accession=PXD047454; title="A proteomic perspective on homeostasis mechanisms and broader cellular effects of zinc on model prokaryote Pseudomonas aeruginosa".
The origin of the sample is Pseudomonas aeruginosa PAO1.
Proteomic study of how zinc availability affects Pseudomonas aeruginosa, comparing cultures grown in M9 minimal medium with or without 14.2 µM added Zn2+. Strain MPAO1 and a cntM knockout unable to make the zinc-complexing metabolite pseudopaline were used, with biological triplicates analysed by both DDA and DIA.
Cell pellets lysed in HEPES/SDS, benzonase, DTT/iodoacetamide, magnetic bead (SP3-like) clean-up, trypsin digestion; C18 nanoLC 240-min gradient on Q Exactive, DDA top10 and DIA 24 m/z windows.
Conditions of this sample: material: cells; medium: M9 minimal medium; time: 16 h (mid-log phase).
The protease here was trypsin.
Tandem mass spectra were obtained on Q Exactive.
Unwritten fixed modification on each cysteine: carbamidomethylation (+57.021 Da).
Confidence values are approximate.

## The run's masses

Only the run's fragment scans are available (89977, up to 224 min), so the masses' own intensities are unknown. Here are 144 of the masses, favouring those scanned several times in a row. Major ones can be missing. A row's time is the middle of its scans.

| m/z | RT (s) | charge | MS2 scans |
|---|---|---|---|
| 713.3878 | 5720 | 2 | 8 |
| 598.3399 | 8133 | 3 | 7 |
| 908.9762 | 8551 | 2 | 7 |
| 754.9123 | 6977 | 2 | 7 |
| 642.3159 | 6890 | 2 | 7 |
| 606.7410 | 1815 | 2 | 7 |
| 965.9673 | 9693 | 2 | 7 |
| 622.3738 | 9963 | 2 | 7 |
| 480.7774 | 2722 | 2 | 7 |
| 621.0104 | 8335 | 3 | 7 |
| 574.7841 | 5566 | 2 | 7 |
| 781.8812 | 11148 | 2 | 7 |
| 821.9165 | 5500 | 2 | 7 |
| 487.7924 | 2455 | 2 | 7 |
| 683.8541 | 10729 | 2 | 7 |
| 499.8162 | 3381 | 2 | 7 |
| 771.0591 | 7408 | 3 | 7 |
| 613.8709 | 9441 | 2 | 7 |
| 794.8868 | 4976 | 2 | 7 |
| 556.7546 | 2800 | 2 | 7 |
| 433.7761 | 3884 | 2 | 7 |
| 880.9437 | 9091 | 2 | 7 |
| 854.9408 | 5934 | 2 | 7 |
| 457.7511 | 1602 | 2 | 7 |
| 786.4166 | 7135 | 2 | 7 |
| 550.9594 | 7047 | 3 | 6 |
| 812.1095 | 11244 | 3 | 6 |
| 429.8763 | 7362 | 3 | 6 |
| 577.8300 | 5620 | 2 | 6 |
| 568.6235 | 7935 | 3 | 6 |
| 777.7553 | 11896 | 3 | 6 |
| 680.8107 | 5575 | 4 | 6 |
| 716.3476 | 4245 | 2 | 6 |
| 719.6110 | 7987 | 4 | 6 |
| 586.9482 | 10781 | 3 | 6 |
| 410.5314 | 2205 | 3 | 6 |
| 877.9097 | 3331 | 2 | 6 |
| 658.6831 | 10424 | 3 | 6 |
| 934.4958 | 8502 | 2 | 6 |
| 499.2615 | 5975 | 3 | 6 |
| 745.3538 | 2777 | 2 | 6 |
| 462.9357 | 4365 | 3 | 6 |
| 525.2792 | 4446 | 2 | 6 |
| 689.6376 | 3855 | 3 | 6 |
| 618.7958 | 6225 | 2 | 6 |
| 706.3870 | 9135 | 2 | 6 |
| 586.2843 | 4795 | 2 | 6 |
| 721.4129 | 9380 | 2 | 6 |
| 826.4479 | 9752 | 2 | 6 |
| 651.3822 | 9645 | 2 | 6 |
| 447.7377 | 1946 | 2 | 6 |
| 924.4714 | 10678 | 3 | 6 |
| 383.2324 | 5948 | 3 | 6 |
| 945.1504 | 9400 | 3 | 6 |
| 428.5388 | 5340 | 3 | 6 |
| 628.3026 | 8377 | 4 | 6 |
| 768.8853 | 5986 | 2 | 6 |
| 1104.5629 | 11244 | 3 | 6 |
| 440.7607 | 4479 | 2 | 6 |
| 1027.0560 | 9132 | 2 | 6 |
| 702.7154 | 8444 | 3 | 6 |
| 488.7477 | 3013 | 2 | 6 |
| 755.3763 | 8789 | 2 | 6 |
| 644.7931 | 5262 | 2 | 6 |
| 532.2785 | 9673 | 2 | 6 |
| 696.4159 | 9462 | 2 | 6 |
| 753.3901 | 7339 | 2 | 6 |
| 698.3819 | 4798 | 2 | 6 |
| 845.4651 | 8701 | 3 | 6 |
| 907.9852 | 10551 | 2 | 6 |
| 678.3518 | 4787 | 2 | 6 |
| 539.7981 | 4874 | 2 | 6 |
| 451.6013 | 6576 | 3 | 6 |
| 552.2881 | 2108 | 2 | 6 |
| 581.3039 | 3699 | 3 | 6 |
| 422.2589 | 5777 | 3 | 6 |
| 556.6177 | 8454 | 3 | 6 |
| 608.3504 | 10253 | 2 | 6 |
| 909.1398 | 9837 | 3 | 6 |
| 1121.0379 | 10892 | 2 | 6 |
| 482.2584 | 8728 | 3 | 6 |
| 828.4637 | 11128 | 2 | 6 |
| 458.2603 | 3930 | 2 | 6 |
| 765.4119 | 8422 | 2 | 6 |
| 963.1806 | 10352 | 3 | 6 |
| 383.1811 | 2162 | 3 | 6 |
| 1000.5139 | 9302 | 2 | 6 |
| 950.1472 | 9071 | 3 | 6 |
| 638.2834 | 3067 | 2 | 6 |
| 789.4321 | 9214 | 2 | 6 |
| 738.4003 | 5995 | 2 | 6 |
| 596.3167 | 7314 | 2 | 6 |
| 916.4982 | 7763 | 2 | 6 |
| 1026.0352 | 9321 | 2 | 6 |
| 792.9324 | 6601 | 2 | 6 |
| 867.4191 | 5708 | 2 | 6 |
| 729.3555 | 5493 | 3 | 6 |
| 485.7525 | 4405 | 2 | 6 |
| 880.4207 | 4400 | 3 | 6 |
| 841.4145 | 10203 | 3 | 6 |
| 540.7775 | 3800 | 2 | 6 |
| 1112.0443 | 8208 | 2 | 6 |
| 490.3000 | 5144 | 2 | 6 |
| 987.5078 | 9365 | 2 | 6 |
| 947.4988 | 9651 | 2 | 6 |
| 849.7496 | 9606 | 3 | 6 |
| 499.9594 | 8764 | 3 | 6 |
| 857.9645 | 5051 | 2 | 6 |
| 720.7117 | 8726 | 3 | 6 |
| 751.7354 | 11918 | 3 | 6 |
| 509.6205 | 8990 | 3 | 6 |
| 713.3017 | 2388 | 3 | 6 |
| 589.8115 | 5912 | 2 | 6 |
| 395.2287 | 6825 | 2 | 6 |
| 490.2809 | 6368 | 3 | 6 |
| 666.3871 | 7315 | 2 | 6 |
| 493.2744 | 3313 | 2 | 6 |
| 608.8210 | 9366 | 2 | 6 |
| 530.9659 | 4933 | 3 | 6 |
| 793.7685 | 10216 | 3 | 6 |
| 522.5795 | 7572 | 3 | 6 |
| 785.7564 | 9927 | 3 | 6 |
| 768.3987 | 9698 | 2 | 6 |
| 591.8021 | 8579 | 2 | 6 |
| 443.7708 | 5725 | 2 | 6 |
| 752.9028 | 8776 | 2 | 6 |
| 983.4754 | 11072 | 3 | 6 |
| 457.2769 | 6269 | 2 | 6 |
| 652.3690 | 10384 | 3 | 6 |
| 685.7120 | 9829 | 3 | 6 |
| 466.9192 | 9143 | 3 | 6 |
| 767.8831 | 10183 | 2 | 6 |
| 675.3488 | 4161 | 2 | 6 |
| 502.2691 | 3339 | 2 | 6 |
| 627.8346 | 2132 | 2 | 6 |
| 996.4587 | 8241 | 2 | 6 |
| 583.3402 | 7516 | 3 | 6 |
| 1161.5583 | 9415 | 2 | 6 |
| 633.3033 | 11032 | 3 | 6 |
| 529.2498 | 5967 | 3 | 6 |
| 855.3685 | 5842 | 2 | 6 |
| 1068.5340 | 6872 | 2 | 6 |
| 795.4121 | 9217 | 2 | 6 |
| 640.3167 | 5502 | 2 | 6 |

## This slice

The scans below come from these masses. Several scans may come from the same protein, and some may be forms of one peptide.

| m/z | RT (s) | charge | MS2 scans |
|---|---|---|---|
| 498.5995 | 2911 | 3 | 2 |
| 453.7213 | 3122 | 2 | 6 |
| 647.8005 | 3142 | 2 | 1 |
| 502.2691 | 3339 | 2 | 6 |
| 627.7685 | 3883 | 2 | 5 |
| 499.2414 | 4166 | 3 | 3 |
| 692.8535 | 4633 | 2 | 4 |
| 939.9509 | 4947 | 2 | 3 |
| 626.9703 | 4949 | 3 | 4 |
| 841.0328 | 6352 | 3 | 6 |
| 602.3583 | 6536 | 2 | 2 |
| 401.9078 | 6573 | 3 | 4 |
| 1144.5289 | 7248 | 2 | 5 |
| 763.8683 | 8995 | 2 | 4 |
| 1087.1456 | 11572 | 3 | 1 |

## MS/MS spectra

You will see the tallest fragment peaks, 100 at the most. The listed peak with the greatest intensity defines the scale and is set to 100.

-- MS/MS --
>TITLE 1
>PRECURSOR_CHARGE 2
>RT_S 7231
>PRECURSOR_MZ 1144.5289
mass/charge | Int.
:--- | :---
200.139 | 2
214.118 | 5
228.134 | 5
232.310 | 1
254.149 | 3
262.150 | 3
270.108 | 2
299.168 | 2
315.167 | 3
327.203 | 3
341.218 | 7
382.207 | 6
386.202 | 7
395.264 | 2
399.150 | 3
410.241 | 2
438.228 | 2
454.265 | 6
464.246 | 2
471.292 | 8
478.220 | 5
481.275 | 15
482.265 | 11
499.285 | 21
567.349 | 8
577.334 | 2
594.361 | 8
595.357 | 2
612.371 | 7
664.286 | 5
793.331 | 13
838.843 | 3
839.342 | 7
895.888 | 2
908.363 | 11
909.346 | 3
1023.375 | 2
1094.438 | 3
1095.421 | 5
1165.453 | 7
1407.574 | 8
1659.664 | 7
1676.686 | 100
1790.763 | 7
Assigned peaks: 262.150 y2, 478.220 y4, 664.286 y6, 793.331 y7, 908.363 y8, 1023.375 y9, 1165.453 y11, 1407.574 y13, 1676.686 y16, 838.843 y16 2+, 386.202 b4, 499.285 b5, 612.371 b6, 1659.664 y16-NH3, 254.149 b3-H2O, 481.275 b5-H2O, 482.265 b5-NH3, 594.361 b6-H2O, 471.292 a5, 200.139 internal-NL-CO, 214.118 internal-VN, 228.134 internal-NL, 270.108 internal-PGD, 315.167 internal-TVN, 327.203 internal-VNL, 341.218 internal-NLI, 399.150 internal-PGDE
Possible identities:
1. ATVNLIPGDEIAADDEGESESR (prob. 99%)
Source protein: DNA topoisomerase 1 (topA, Q9HZJ5)

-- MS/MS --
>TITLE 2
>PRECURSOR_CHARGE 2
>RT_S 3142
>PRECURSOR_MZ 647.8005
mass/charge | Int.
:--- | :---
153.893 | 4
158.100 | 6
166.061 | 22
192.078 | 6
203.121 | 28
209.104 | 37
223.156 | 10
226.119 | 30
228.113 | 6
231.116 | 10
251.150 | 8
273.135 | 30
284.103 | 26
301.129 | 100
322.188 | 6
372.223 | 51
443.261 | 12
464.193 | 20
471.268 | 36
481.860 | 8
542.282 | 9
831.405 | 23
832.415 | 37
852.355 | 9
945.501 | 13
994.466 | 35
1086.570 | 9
Assigned peaks: 372.223 y3, 443.261 y4, 831.405 y7, 994.466 y8, 301.129 b2, 464.193 b3, 273.135 a2, 226.119 internal-PQ
Possible identities:
1. YHYLCDAPQK (prob. 90%)
Source protein: DNA topoisomerase 1 (topA, Q9HZJ5)

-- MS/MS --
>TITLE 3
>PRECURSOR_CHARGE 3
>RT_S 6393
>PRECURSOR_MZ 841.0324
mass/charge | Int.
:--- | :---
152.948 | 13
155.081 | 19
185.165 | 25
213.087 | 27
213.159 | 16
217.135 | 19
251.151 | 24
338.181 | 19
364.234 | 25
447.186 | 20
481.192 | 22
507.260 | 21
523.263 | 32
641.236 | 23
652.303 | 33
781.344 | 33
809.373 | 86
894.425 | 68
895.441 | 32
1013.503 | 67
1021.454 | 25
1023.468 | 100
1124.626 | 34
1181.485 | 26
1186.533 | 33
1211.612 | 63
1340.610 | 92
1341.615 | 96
Assigned peaks: 338.181 y2, 523.263 y4, 652.303 y5, 781.344 y6, 894.425 y7, 1023.468 y8, 1186.533 y9, 1340.610 y11, 251.151 b2, 364.234 b3, 809.373 b7, 1021.454 b9, 1181.485 b10, 155.081 internal-PG, 213.087 internal-PD, 447.186 internal-PGYE, 1341.615 y11 isotope
Possible identities:
1. LHICGNNPDCPGYEIEEGQYR (prob. 99%)
Source protein: DNA topoisomerase 1 (topA, Q9HZJ5)

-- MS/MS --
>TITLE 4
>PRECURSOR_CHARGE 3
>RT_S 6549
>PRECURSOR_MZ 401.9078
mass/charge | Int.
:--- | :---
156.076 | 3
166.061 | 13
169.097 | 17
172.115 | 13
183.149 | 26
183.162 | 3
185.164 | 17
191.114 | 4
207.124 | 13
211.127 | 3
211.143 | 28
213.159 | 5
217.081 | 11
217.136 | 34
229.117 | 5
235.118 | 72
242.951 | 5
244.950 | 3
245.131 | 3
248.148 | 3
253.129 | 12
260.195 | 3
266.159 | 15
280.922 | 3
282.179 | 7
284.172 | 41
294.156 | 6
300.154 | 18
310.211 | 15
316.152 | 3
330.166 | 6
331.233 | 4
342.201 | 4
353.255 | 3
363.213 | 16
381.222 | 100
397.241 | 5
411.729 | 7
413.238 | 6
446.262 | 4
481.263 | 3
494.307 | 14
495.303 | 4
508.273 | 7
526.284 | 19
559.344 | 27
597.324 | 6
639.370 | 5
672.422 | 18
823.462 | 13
Assigned peaks: 284.172 y2, 381.222 y3, 191.114 y3 2+, 494.307 y4, 823.462 y7, 169.097 b2, 282.179 b3, 597.324 b6, 266.159 y2-H2O, 363.213 y3-H2O, 310.211 internal-PLV, 316.152 internal-VSE, 330.166 internal-SEI, 397.241 internal-PLVS, 526.284 internal-PLVSE, 639.370 internal-PLVSEI
Possible identities:
1. APLVSEIIPHK (prob. 99%)
Source protein: DNA topoisomerase 1 (topA, Q9HZJ5)

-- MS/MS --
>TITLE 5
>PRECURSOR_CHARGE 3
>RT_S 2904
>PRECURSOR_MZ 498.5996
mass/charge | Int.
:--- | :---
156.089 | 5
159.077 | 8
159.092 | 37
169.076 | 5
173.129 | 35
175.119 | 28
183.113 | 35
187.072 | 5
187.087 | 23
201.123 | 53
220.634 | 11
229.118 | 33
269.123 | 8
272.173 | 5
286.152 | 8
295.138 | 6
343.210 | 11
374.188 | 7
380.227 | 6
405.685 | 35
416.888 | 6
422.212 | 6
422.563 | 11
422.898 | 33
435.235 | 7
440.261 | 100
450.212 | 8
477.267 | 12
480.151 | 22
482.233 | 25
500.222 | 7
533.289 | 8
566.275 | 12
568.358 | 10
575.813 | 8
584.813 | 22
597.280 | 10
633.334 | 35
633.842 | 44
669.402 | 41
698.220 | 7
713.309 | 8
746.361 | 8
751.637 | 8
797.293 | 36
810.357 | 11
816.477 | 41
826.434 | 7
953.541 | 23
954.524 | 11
Assigned peaks: 175.119 y1, 343.210 y3, 440.261 y4, 220.634 y4 2+, 568.358 y5, 669.402 y6, 816.477 y7, 953.541 y8, 477.267 y8 2+, 584.813 y10 2+, 633.334 y11 2+, 422.563 y11 3+, 229.118 b2, 575.813 y10-H2O 2+, 201.123 a2, 450.212 internal-PSQH, 500.222 internal-SQHF, 597.280 internal-PSQHF
Possible identities:
1. LDPSQHFTKPPAR (prob. 99%)
Source protein: DNA topoisomerase 1 (topA, Q9HZJ5)

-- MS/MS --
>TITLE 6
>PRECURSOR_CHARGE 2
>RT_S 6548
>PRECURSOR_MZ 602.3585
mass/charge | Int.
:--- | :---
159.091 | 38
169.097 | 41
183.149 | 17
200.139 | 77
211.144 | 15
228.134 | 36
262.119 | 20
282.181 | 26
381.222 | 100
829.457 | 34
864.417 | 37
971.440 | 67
The same neutral mass as scan 4, in a different charge state and at about the same time. The peaks in common include that scan's b2, b3 and y3.
Assigned peaks: 381.222 y3, 169.097 b2, 282.181 b3
Possible identities:
1. APLVSEIIPHK (prob. 90%)
Source protein: DNA topoisomerase 1 (topA, Q9HZJ5)

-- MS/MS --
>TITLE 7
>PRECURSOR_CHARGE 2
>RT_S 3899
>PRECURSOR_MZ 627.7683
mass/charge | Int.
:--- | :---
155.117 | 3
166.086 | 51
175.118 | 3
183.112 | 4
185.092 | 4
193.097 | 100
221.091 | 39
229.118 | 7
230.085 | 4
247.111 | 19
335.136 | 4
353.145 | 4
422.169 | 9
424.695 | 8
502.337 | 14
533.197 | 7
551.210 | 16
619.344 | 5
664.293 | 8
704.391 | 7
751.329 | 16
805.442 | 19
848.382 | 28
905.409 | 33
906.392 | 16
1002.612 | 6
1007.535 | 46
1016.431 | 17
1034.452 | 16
Assigned peaks: 422.169 y3, 551.210 y4, 664.293 y5, 751.329 y6, 848.382 y7, 424.695 y7 2+, 905.409 y8, 1034.452 y9, 221.091 b2, 533.197 y4-H2O, 1016.431 y9-H2O, 193.097 a2, 185.092 internal-PS
Possible identities:
1. GYEGPSLECDK (prob. 99%)
Source protein: DNA topoisomerase 1 (topA, Q9HZJ5)
Likely co-fragmented peptide: VM(ox)TTTSDLITR (2+, m/z 627.32): 175.118 y1, 247.111 b2, 502.337 y4, 704.391 y6, 805.442 y7, 1007.535 y9

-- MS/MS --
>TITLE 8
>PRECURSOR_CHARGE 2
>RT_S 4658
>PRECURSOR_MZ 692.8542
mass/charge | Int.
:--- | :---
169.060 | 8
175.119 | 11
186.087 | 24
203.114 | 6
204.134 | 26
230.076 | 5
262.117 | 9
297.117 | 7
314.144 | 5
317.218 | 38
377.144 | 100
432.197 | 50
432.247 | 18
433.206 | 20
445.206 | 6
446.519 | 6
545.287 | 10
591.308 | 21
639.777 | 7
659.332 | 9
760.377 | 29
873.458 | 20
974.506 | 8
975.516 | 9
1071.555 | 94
Assigned peaks: 175.119 y1, 432.197 y3, 545.287 y4, 659.332 y5, 760.377 y6, 873.458 y7, 974.506 y8, 1071.555 y9, 186.087 b2, 314.144 b3, 591.308 y10-H2O 2+, 169.060 b2-NH3, 297.117 b3-NH3, 975.516 y8 isotope
Possible identities:
1. ANQPTLTNIPCR (prob. 99%)
Source protein: DNA topoisomerase 1 (topA, Q9HZJ5)

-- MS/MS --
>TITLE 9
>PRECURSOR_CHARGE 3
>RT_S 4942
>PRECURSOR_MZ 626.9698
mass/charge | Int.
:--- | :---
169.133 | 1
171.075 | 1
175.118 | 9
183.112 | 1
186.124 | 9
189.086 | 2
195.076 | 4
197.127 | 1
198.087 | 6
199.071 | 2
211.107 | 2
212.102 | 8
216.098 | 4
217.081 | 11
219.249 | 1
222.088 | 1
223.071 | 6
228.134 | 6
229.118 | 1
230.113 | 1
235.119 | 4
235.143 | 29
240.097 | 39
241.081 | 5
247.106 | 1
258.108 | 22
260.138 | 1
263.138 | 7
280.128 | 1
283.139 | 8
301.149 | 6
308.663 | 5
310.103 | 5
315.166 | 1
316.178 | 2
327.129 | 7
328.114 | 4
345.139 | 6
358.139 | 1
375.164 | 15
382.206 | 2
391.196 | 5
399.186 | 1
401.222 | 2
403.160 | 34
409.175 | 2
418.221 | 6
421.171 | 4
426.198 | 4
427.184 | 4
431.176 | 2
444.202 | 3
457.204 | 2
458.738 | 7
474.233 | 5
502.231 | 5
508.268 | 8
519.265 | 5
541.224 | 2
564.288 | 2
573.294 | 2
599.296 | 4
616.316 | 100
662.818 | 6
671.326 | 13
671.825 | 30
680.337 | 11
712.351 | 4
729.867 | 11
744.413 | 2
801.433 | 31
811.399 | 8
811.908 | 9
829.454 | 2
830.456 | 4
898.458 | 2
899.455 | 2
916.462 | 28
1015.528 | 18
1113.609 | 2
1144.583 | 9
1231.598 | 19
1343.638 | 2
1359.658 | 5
Assigned peaks: 175.118 y1, 418.221 y3, 519.265 y4, 260.138 y4 2+, 616.316 y5, 308.663 y5 2+, 744.413 y6, 801.433 y7, 401.222 y7 2+, 916.462 y8, 458.738 y8 2+, 1015.528 y9, 508.268 y9 2+, 1144.583 y10, 1231.598 y11, 1359.658 y12, 680.337 y12 2+, 729.867 y13 2+, 811.399 y14 2+, 258.108 b2, 421.171 b3, 599.296 y5-NH3, 898.458 y8-H2O, 671.326 y12-H2O 2+, 240.097 b2-H2O, 241.081 b2-NH3, 403.160 b3-H2O, 502.231 b4-H2O, 671.825 b12-H2O 2+, 230.113 a2, 186.124 internal-GK, 189.086 internal-SE-CO, 198.087 internal-QS-H2O, 199.071 internal-SE-H2O, 211.107 internal-EV-H2O, 216.098 internal-QS, 217.081 internal-SE, 228.134 internal-VQ, 229.118 internal-EV, 235.143 internal-YV-CO, 263.138 internal-YV, 301.149 internal-DGK, 315.166 internal-VQS, 327.129 internal-QSE-H2O, 345.139 internal-QSE, 391.196 internal-QYV, 431.176 internal-SEVD, 811.908 y14 2+ isotope
Possible identities:
1. EQYVQSEVDGKPTGWR (prob. 99%)
Source protein: DNA topoisomerase 1 (topA, Q9HZJ5)

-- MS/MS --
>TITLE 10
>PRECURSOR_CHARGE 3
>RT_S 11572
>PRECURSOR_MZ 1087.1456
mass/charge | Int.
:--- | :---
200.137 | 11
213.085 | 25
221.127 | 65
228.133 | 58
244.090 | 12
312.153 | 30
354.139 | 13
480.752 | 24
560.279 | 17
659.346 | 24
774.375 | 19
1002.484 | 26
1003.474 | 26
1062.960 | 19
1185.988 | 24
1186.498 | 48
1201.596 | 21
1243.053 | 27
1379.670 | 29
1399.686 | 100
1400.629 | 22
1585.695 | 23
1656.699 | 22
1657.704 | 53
Assigned peaks: 560.279 y5, 659.346 y6, 774.375 y7, 1002.484 y9, 1585.695 y14, 1656.699 y15, 1062.960 y19 2+, 1185.988 y21 2+, 228.133 b2, 1003.474 b9-NH3, 1657.704 b15-NH3, 200.137 a2, 244.090 internal-NE, 1186.498 y21 2+ isotope
Possible identities:
1. LNESFANLMDYGFTAGMEEHLDDVAQGER (prob. 90%)
Source protein: DNA topoisomerase 1 (topA, Q9HZJ5)

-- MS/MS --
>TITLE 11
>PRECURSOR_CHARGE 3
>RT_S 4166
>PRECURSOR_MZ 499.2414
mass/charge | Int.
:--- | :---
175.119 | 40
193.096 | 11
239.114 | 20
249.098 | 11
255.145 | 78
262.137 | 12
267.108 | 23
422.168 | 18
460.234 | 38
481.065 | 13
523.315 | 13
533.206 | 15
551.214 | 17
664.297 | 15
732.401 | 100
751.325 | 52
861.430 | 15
Relative to scan 7, the neutral mass is about 241.18 Da heavier. Recurring here: that scan's y3, y4, y5 and y6.
Assigned peaks: 262.137 y2, 422.168 y3, 551.214 y4, 664.297 y5, 751.325 y6, 533.206 y4-H2O, 267.108 y4-H2O 2+
Possible identities:
1. IKGYEGPSLECDK (prob. 90%)
Source protein: DNA topoisomerase 1 (topA, Q9HZJ5)

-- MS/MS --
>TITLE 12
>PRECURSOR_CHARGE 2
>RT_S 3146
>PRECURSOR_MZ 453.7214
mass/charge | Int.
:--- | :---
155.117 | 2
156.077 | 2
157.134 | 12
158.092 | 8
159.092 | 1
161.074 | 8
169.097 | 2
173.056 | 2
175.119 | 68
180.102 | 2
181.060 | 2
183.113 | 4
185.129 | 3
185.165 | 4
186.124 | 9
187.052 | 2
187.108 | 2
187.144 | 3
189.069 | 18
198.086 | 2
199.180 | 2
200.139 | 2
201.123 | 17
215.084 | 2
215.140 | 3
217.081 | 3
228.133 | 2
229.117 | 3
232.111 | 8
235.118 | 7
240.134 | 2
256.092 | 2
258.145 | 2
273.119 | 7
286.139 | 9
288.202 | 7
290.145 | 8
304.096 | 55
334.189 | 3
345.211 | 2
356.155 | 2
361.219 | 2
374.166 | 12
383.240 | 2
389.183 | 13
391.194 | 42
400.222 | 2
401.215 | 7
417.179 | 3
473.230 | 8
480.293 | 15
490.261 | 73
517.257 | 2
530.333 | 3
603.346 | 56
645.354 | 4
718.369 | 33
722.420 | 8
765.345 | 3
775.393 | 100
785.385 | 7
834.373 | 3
Assigned peaks: 175.119 y1, 290.145 y2, 391.194 y3, 490.261 y4, 603.346 y5, 718.369 y6, 775.393 y7, 189.069 b2, 304.096 b3, 417.179 b4, 158.092 y1-NH3, 273.119 y2-NH3, 374.166 y3-NH3, 473.230 y4-NH3, 161.074 a2, 389.183 a4, 173.056 internal-GD, 183.113 internal-VT-H2O, 201.123 internal-VT, 217.081 internal-TD, 229.117 internal-DI, 286.139 internal-GDI
Possible identities:
1. MGDIVTDR (prob. 99%)
Source protein: DNA topoisomerase 1 (topA, Q9HZJ5)

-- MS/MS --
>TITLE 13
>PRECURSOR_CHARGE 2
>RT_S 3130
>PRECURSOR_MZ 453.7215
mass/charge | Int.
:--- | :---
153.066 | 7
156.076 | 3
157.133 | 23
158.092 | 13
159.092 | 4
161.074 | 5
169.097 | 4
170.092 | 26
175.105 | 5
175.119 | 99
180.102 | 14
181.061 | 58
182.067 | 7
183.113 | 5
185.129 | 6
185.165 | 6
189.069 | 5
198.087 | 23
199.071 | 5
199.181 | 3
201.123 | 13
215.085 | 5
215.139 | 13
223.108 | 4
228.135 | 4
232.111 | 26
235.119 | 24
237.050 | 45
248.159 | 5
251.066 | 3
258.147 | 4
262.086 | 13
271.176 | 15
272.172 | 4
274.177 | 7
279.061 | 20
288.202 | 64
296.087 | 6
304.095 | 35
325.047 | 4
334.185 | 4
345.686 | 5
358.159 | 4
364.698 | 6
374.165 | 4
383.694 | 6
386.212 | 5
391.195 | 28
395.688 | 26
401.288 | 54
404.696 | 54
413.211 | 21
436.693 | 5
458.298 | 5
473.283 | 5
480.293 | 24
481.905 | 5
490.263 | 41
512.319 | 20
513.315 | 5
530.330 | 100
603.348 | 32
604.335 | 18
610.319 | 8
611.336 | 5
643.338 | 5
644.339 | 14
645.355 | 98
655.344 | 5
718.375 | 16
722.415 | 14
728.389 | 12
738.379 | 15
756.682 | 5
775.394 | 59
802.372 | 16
Same precursor as scan 12 and at about the same time. Recurring here: that scan's b2, b3, y1, y3, y4, y5, y6 and y7.
Assigned peaks: 175.119 y1, 391.195 y3, 490.263 y4, 603.348 y5, 718.375 y6, 775.394 y7, 189.069 b2, 304.095 b3, 158.092 y1-NH3, 374.165 y3-NH3, 161.074 a2
Possible identities:
1. MGDIVTDR (prob. 99%)
Source protein: DNA topoisomerase 1 (topA, Q9HZJ5)

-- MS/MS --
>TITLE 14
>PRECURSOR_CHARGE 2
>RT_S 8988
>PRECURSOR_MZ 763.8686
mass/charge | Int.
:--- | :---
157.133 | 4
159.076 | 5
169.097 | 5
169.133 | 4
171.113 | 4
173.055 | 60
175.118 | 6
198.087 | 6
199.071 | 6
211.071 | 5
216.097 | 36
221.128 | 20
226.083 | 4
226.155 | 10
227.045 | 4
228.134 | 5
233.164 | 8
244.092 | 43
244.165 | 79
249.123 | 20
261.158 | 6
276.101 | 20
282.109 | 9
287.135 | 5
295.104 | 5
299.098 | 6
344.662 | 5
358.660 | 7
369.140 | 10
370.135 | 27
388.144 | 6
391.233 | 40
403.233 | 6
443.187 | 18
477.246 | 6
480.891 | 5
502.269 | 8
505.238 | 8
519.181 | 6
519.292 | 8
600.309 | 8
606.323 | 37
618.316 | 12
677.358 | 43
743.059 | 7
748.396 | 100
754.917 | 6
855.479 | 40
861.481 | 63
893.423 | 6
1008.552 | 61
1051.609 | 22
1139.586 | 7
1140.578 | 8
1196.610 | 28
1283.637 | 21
Assigned peaks: 244.165 y2, 391.233 y3, 519.292 y4, 606.323 y5, 677.358 y6, 748.396 y7, 861.481 y8, 1008.552 y9, 1139.586 y10, 1196.610 y11, 1283.637 y12, 173.055 b2, 244.092 b3, 388.144 b5, 519.181 b6, 226.155 y2-H2O, 502.269 y4-NH3, 226.083 b3-H2O, 370.135 b5-H2O, 216.097 a3, 159.076 internal-AS, 233.164 internal-FL-CO, 261.158 internal-FL, 276.101 internal-SGM, 287.135 internal-ASQ, 403.233 internal-FLAA
Possible identities:
1. DGASGMFLAASQFPK (prob. 99%)
Source protein: DNA topoisomerase 1 (topA, Q9HZJ5)

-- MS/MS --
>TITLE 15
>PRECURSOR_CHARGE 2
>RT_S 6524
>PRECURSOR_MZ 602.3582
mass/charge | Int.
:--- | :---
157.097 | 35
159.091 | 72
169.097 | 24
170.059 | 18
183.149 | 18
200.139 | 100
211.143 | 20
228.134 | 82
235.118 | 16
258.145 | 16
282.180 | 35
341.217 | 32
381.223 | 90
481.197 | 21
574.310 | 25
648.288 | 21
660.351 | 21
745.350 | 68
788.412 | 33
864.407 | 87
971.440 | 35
The same neutral mass as scan 4, at another charge and at about the same time. Shared peaks include that scan's b2, b3 and y3.
Assigned peaks: 381.223 y3, 169.097 b2, 282.180 b3
Possible identities:
1. APLVSEIIPHK (prob. 90%)
Source protein: DNA topoisomerase 1 (topA, Q9HZJ5)

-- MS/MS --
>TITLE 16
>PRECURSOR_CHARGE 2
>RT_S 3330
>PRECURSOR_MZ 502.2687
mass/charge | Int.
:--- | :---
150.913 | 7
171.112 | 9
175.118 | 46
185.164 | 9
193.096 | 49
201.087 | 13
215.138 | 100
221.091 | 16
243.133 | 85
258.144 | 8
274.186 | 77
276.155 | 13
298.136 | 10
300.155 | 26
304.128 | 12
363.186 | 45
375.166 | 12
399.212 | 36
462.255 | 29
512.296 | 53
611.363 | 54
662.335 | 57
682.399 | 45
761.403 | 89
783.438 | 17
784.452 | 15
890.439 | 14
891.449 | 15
Assigned peaks: 276.155 y2, 363.186 y3, 462.255 y4, 662.335 y6, 761.403 y7, 890.439 y8, 243.133 b2, 258.144 y2-H2O, 215.138 a2, 171.112 internal-VA, 201.087 internal-AE, 300.155 internal-EVA, 891.449 y8 isotope
Possible identities:
1. LEVAEVSEK (prob. 99%)
Source protein: DNA topoisomerase 1 (topA, Q9HZJ5)

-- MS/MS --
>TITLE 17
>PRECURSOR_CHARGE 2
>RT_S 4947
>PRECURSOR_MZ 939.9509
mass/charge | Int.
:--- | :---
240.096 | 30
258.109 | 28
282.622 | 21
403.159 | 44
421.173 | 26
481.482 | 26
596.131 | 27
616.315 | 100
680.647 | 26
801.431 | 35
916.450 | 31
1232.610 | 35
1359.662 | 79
Same neutral mass as scan 9, at another charge and at about the same time. Recurring here: scan 9's b2, b3, y5, y7, y8 and y12.
Assigned peaks: 616.315 y5, 801.431 y7, 916.450 y8, 1359.662 y12, 258.109 b2, 421.173 b3, 240.096 b2-H2O, 403.159 b3-H2O
Possible identities:
1. EQYVQSEVDGKPTGWR (prob. 90%)
Source protein: DNA topoisomerase 1 (topA, Q9HZJ5)

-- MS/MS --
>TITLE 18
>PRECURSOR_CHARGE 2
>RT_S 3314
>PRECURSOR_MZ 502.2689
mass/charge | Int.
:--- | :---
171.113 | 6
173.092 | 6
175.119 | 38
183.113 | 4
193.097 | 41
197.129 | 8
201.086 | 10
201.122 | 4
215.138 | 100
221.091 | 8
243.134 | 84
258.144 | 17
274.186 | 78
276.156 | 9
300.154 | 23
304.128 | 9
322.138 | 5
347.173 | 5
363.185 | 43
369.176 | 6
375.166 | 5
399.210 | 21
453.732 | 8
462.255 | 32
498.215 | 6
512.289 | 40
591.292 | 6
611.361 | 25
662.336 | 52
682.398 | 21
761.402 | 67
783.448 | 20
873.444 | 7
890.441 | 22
Same precursor as scan 16 and at about the same time. The peaks in common include scan 16's b2, y2, y3, y4, y6, y7 and y8.
Assigned peaks: 276.156 y2, 363.185 y3, 462.255 y4, 591.292 y5, 662.336 y6, 761.402 y7, 890.441 y8, 243.134 b2, 258.144 y2-H2O, 215.138 a2, 171.113 internal-VA, 173.092 internal-AE-CO, 201.086 internal-AE, 300.154 internal-EVA
Possible identities:
1. LEVAEVSEK (prob. 99%)
Source protein: DNA topoisomerase 1 (topA, Q9HZJ5)

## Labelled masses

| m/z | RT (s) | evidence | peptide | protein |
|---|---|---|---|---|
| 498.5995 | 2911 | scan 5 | LDPSQHFTKPPAR | topA |
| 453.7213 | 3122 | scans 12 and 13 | MGDIVTDR | topA |
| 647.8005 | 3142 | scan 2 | YHYLCDAPQK | topA |
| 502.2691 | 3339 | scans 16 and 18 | LEVAEVSEK | topA |
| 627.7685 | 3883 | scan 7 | GYEGPSLECDK | topA |
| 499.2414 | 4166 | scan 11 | IKGYEGPSLECDK | topA |
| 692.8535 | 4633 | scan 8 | ANQPTLTNIPCR | topA |
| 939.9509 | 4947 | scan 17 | EQYVQSEVDGKPTGWR | topA |
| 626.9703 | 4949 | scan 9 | EQYVQSEVDGKPTGWR | topA |
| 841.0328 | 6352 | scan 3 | LHICGNNPDCPGYEIEEGQYR | topA |
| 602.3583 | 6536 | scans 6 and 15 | APLVSEIIPHK | topA |
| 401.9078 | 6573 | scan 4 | APLVSEIIPHK | topA |
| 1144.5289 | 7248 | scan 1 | ATVNLIPGDEIAADDEGESESR | topA |
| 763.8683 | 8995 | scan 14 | DGASGMFLAASQFPK | topA |
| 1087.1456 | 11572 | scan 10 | LNESFANLMDYGFTAGMEEHLDDVAQGER | topA |

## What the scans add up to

- Scans 1, 2, 3, 4, 5, 6, 7, 8, 9, 10, 11, 12, 13, 14, 15, 16, 17 and 18: 13 peptides of DNA topoisomerase 1 (topA, Q9HZJ5). These scans cover residues 469-481, 527-563, 580-588, 592-603, 635-656, 682-715, 776-790, 796-806, 813-822 and 839-854 of its 868 residues.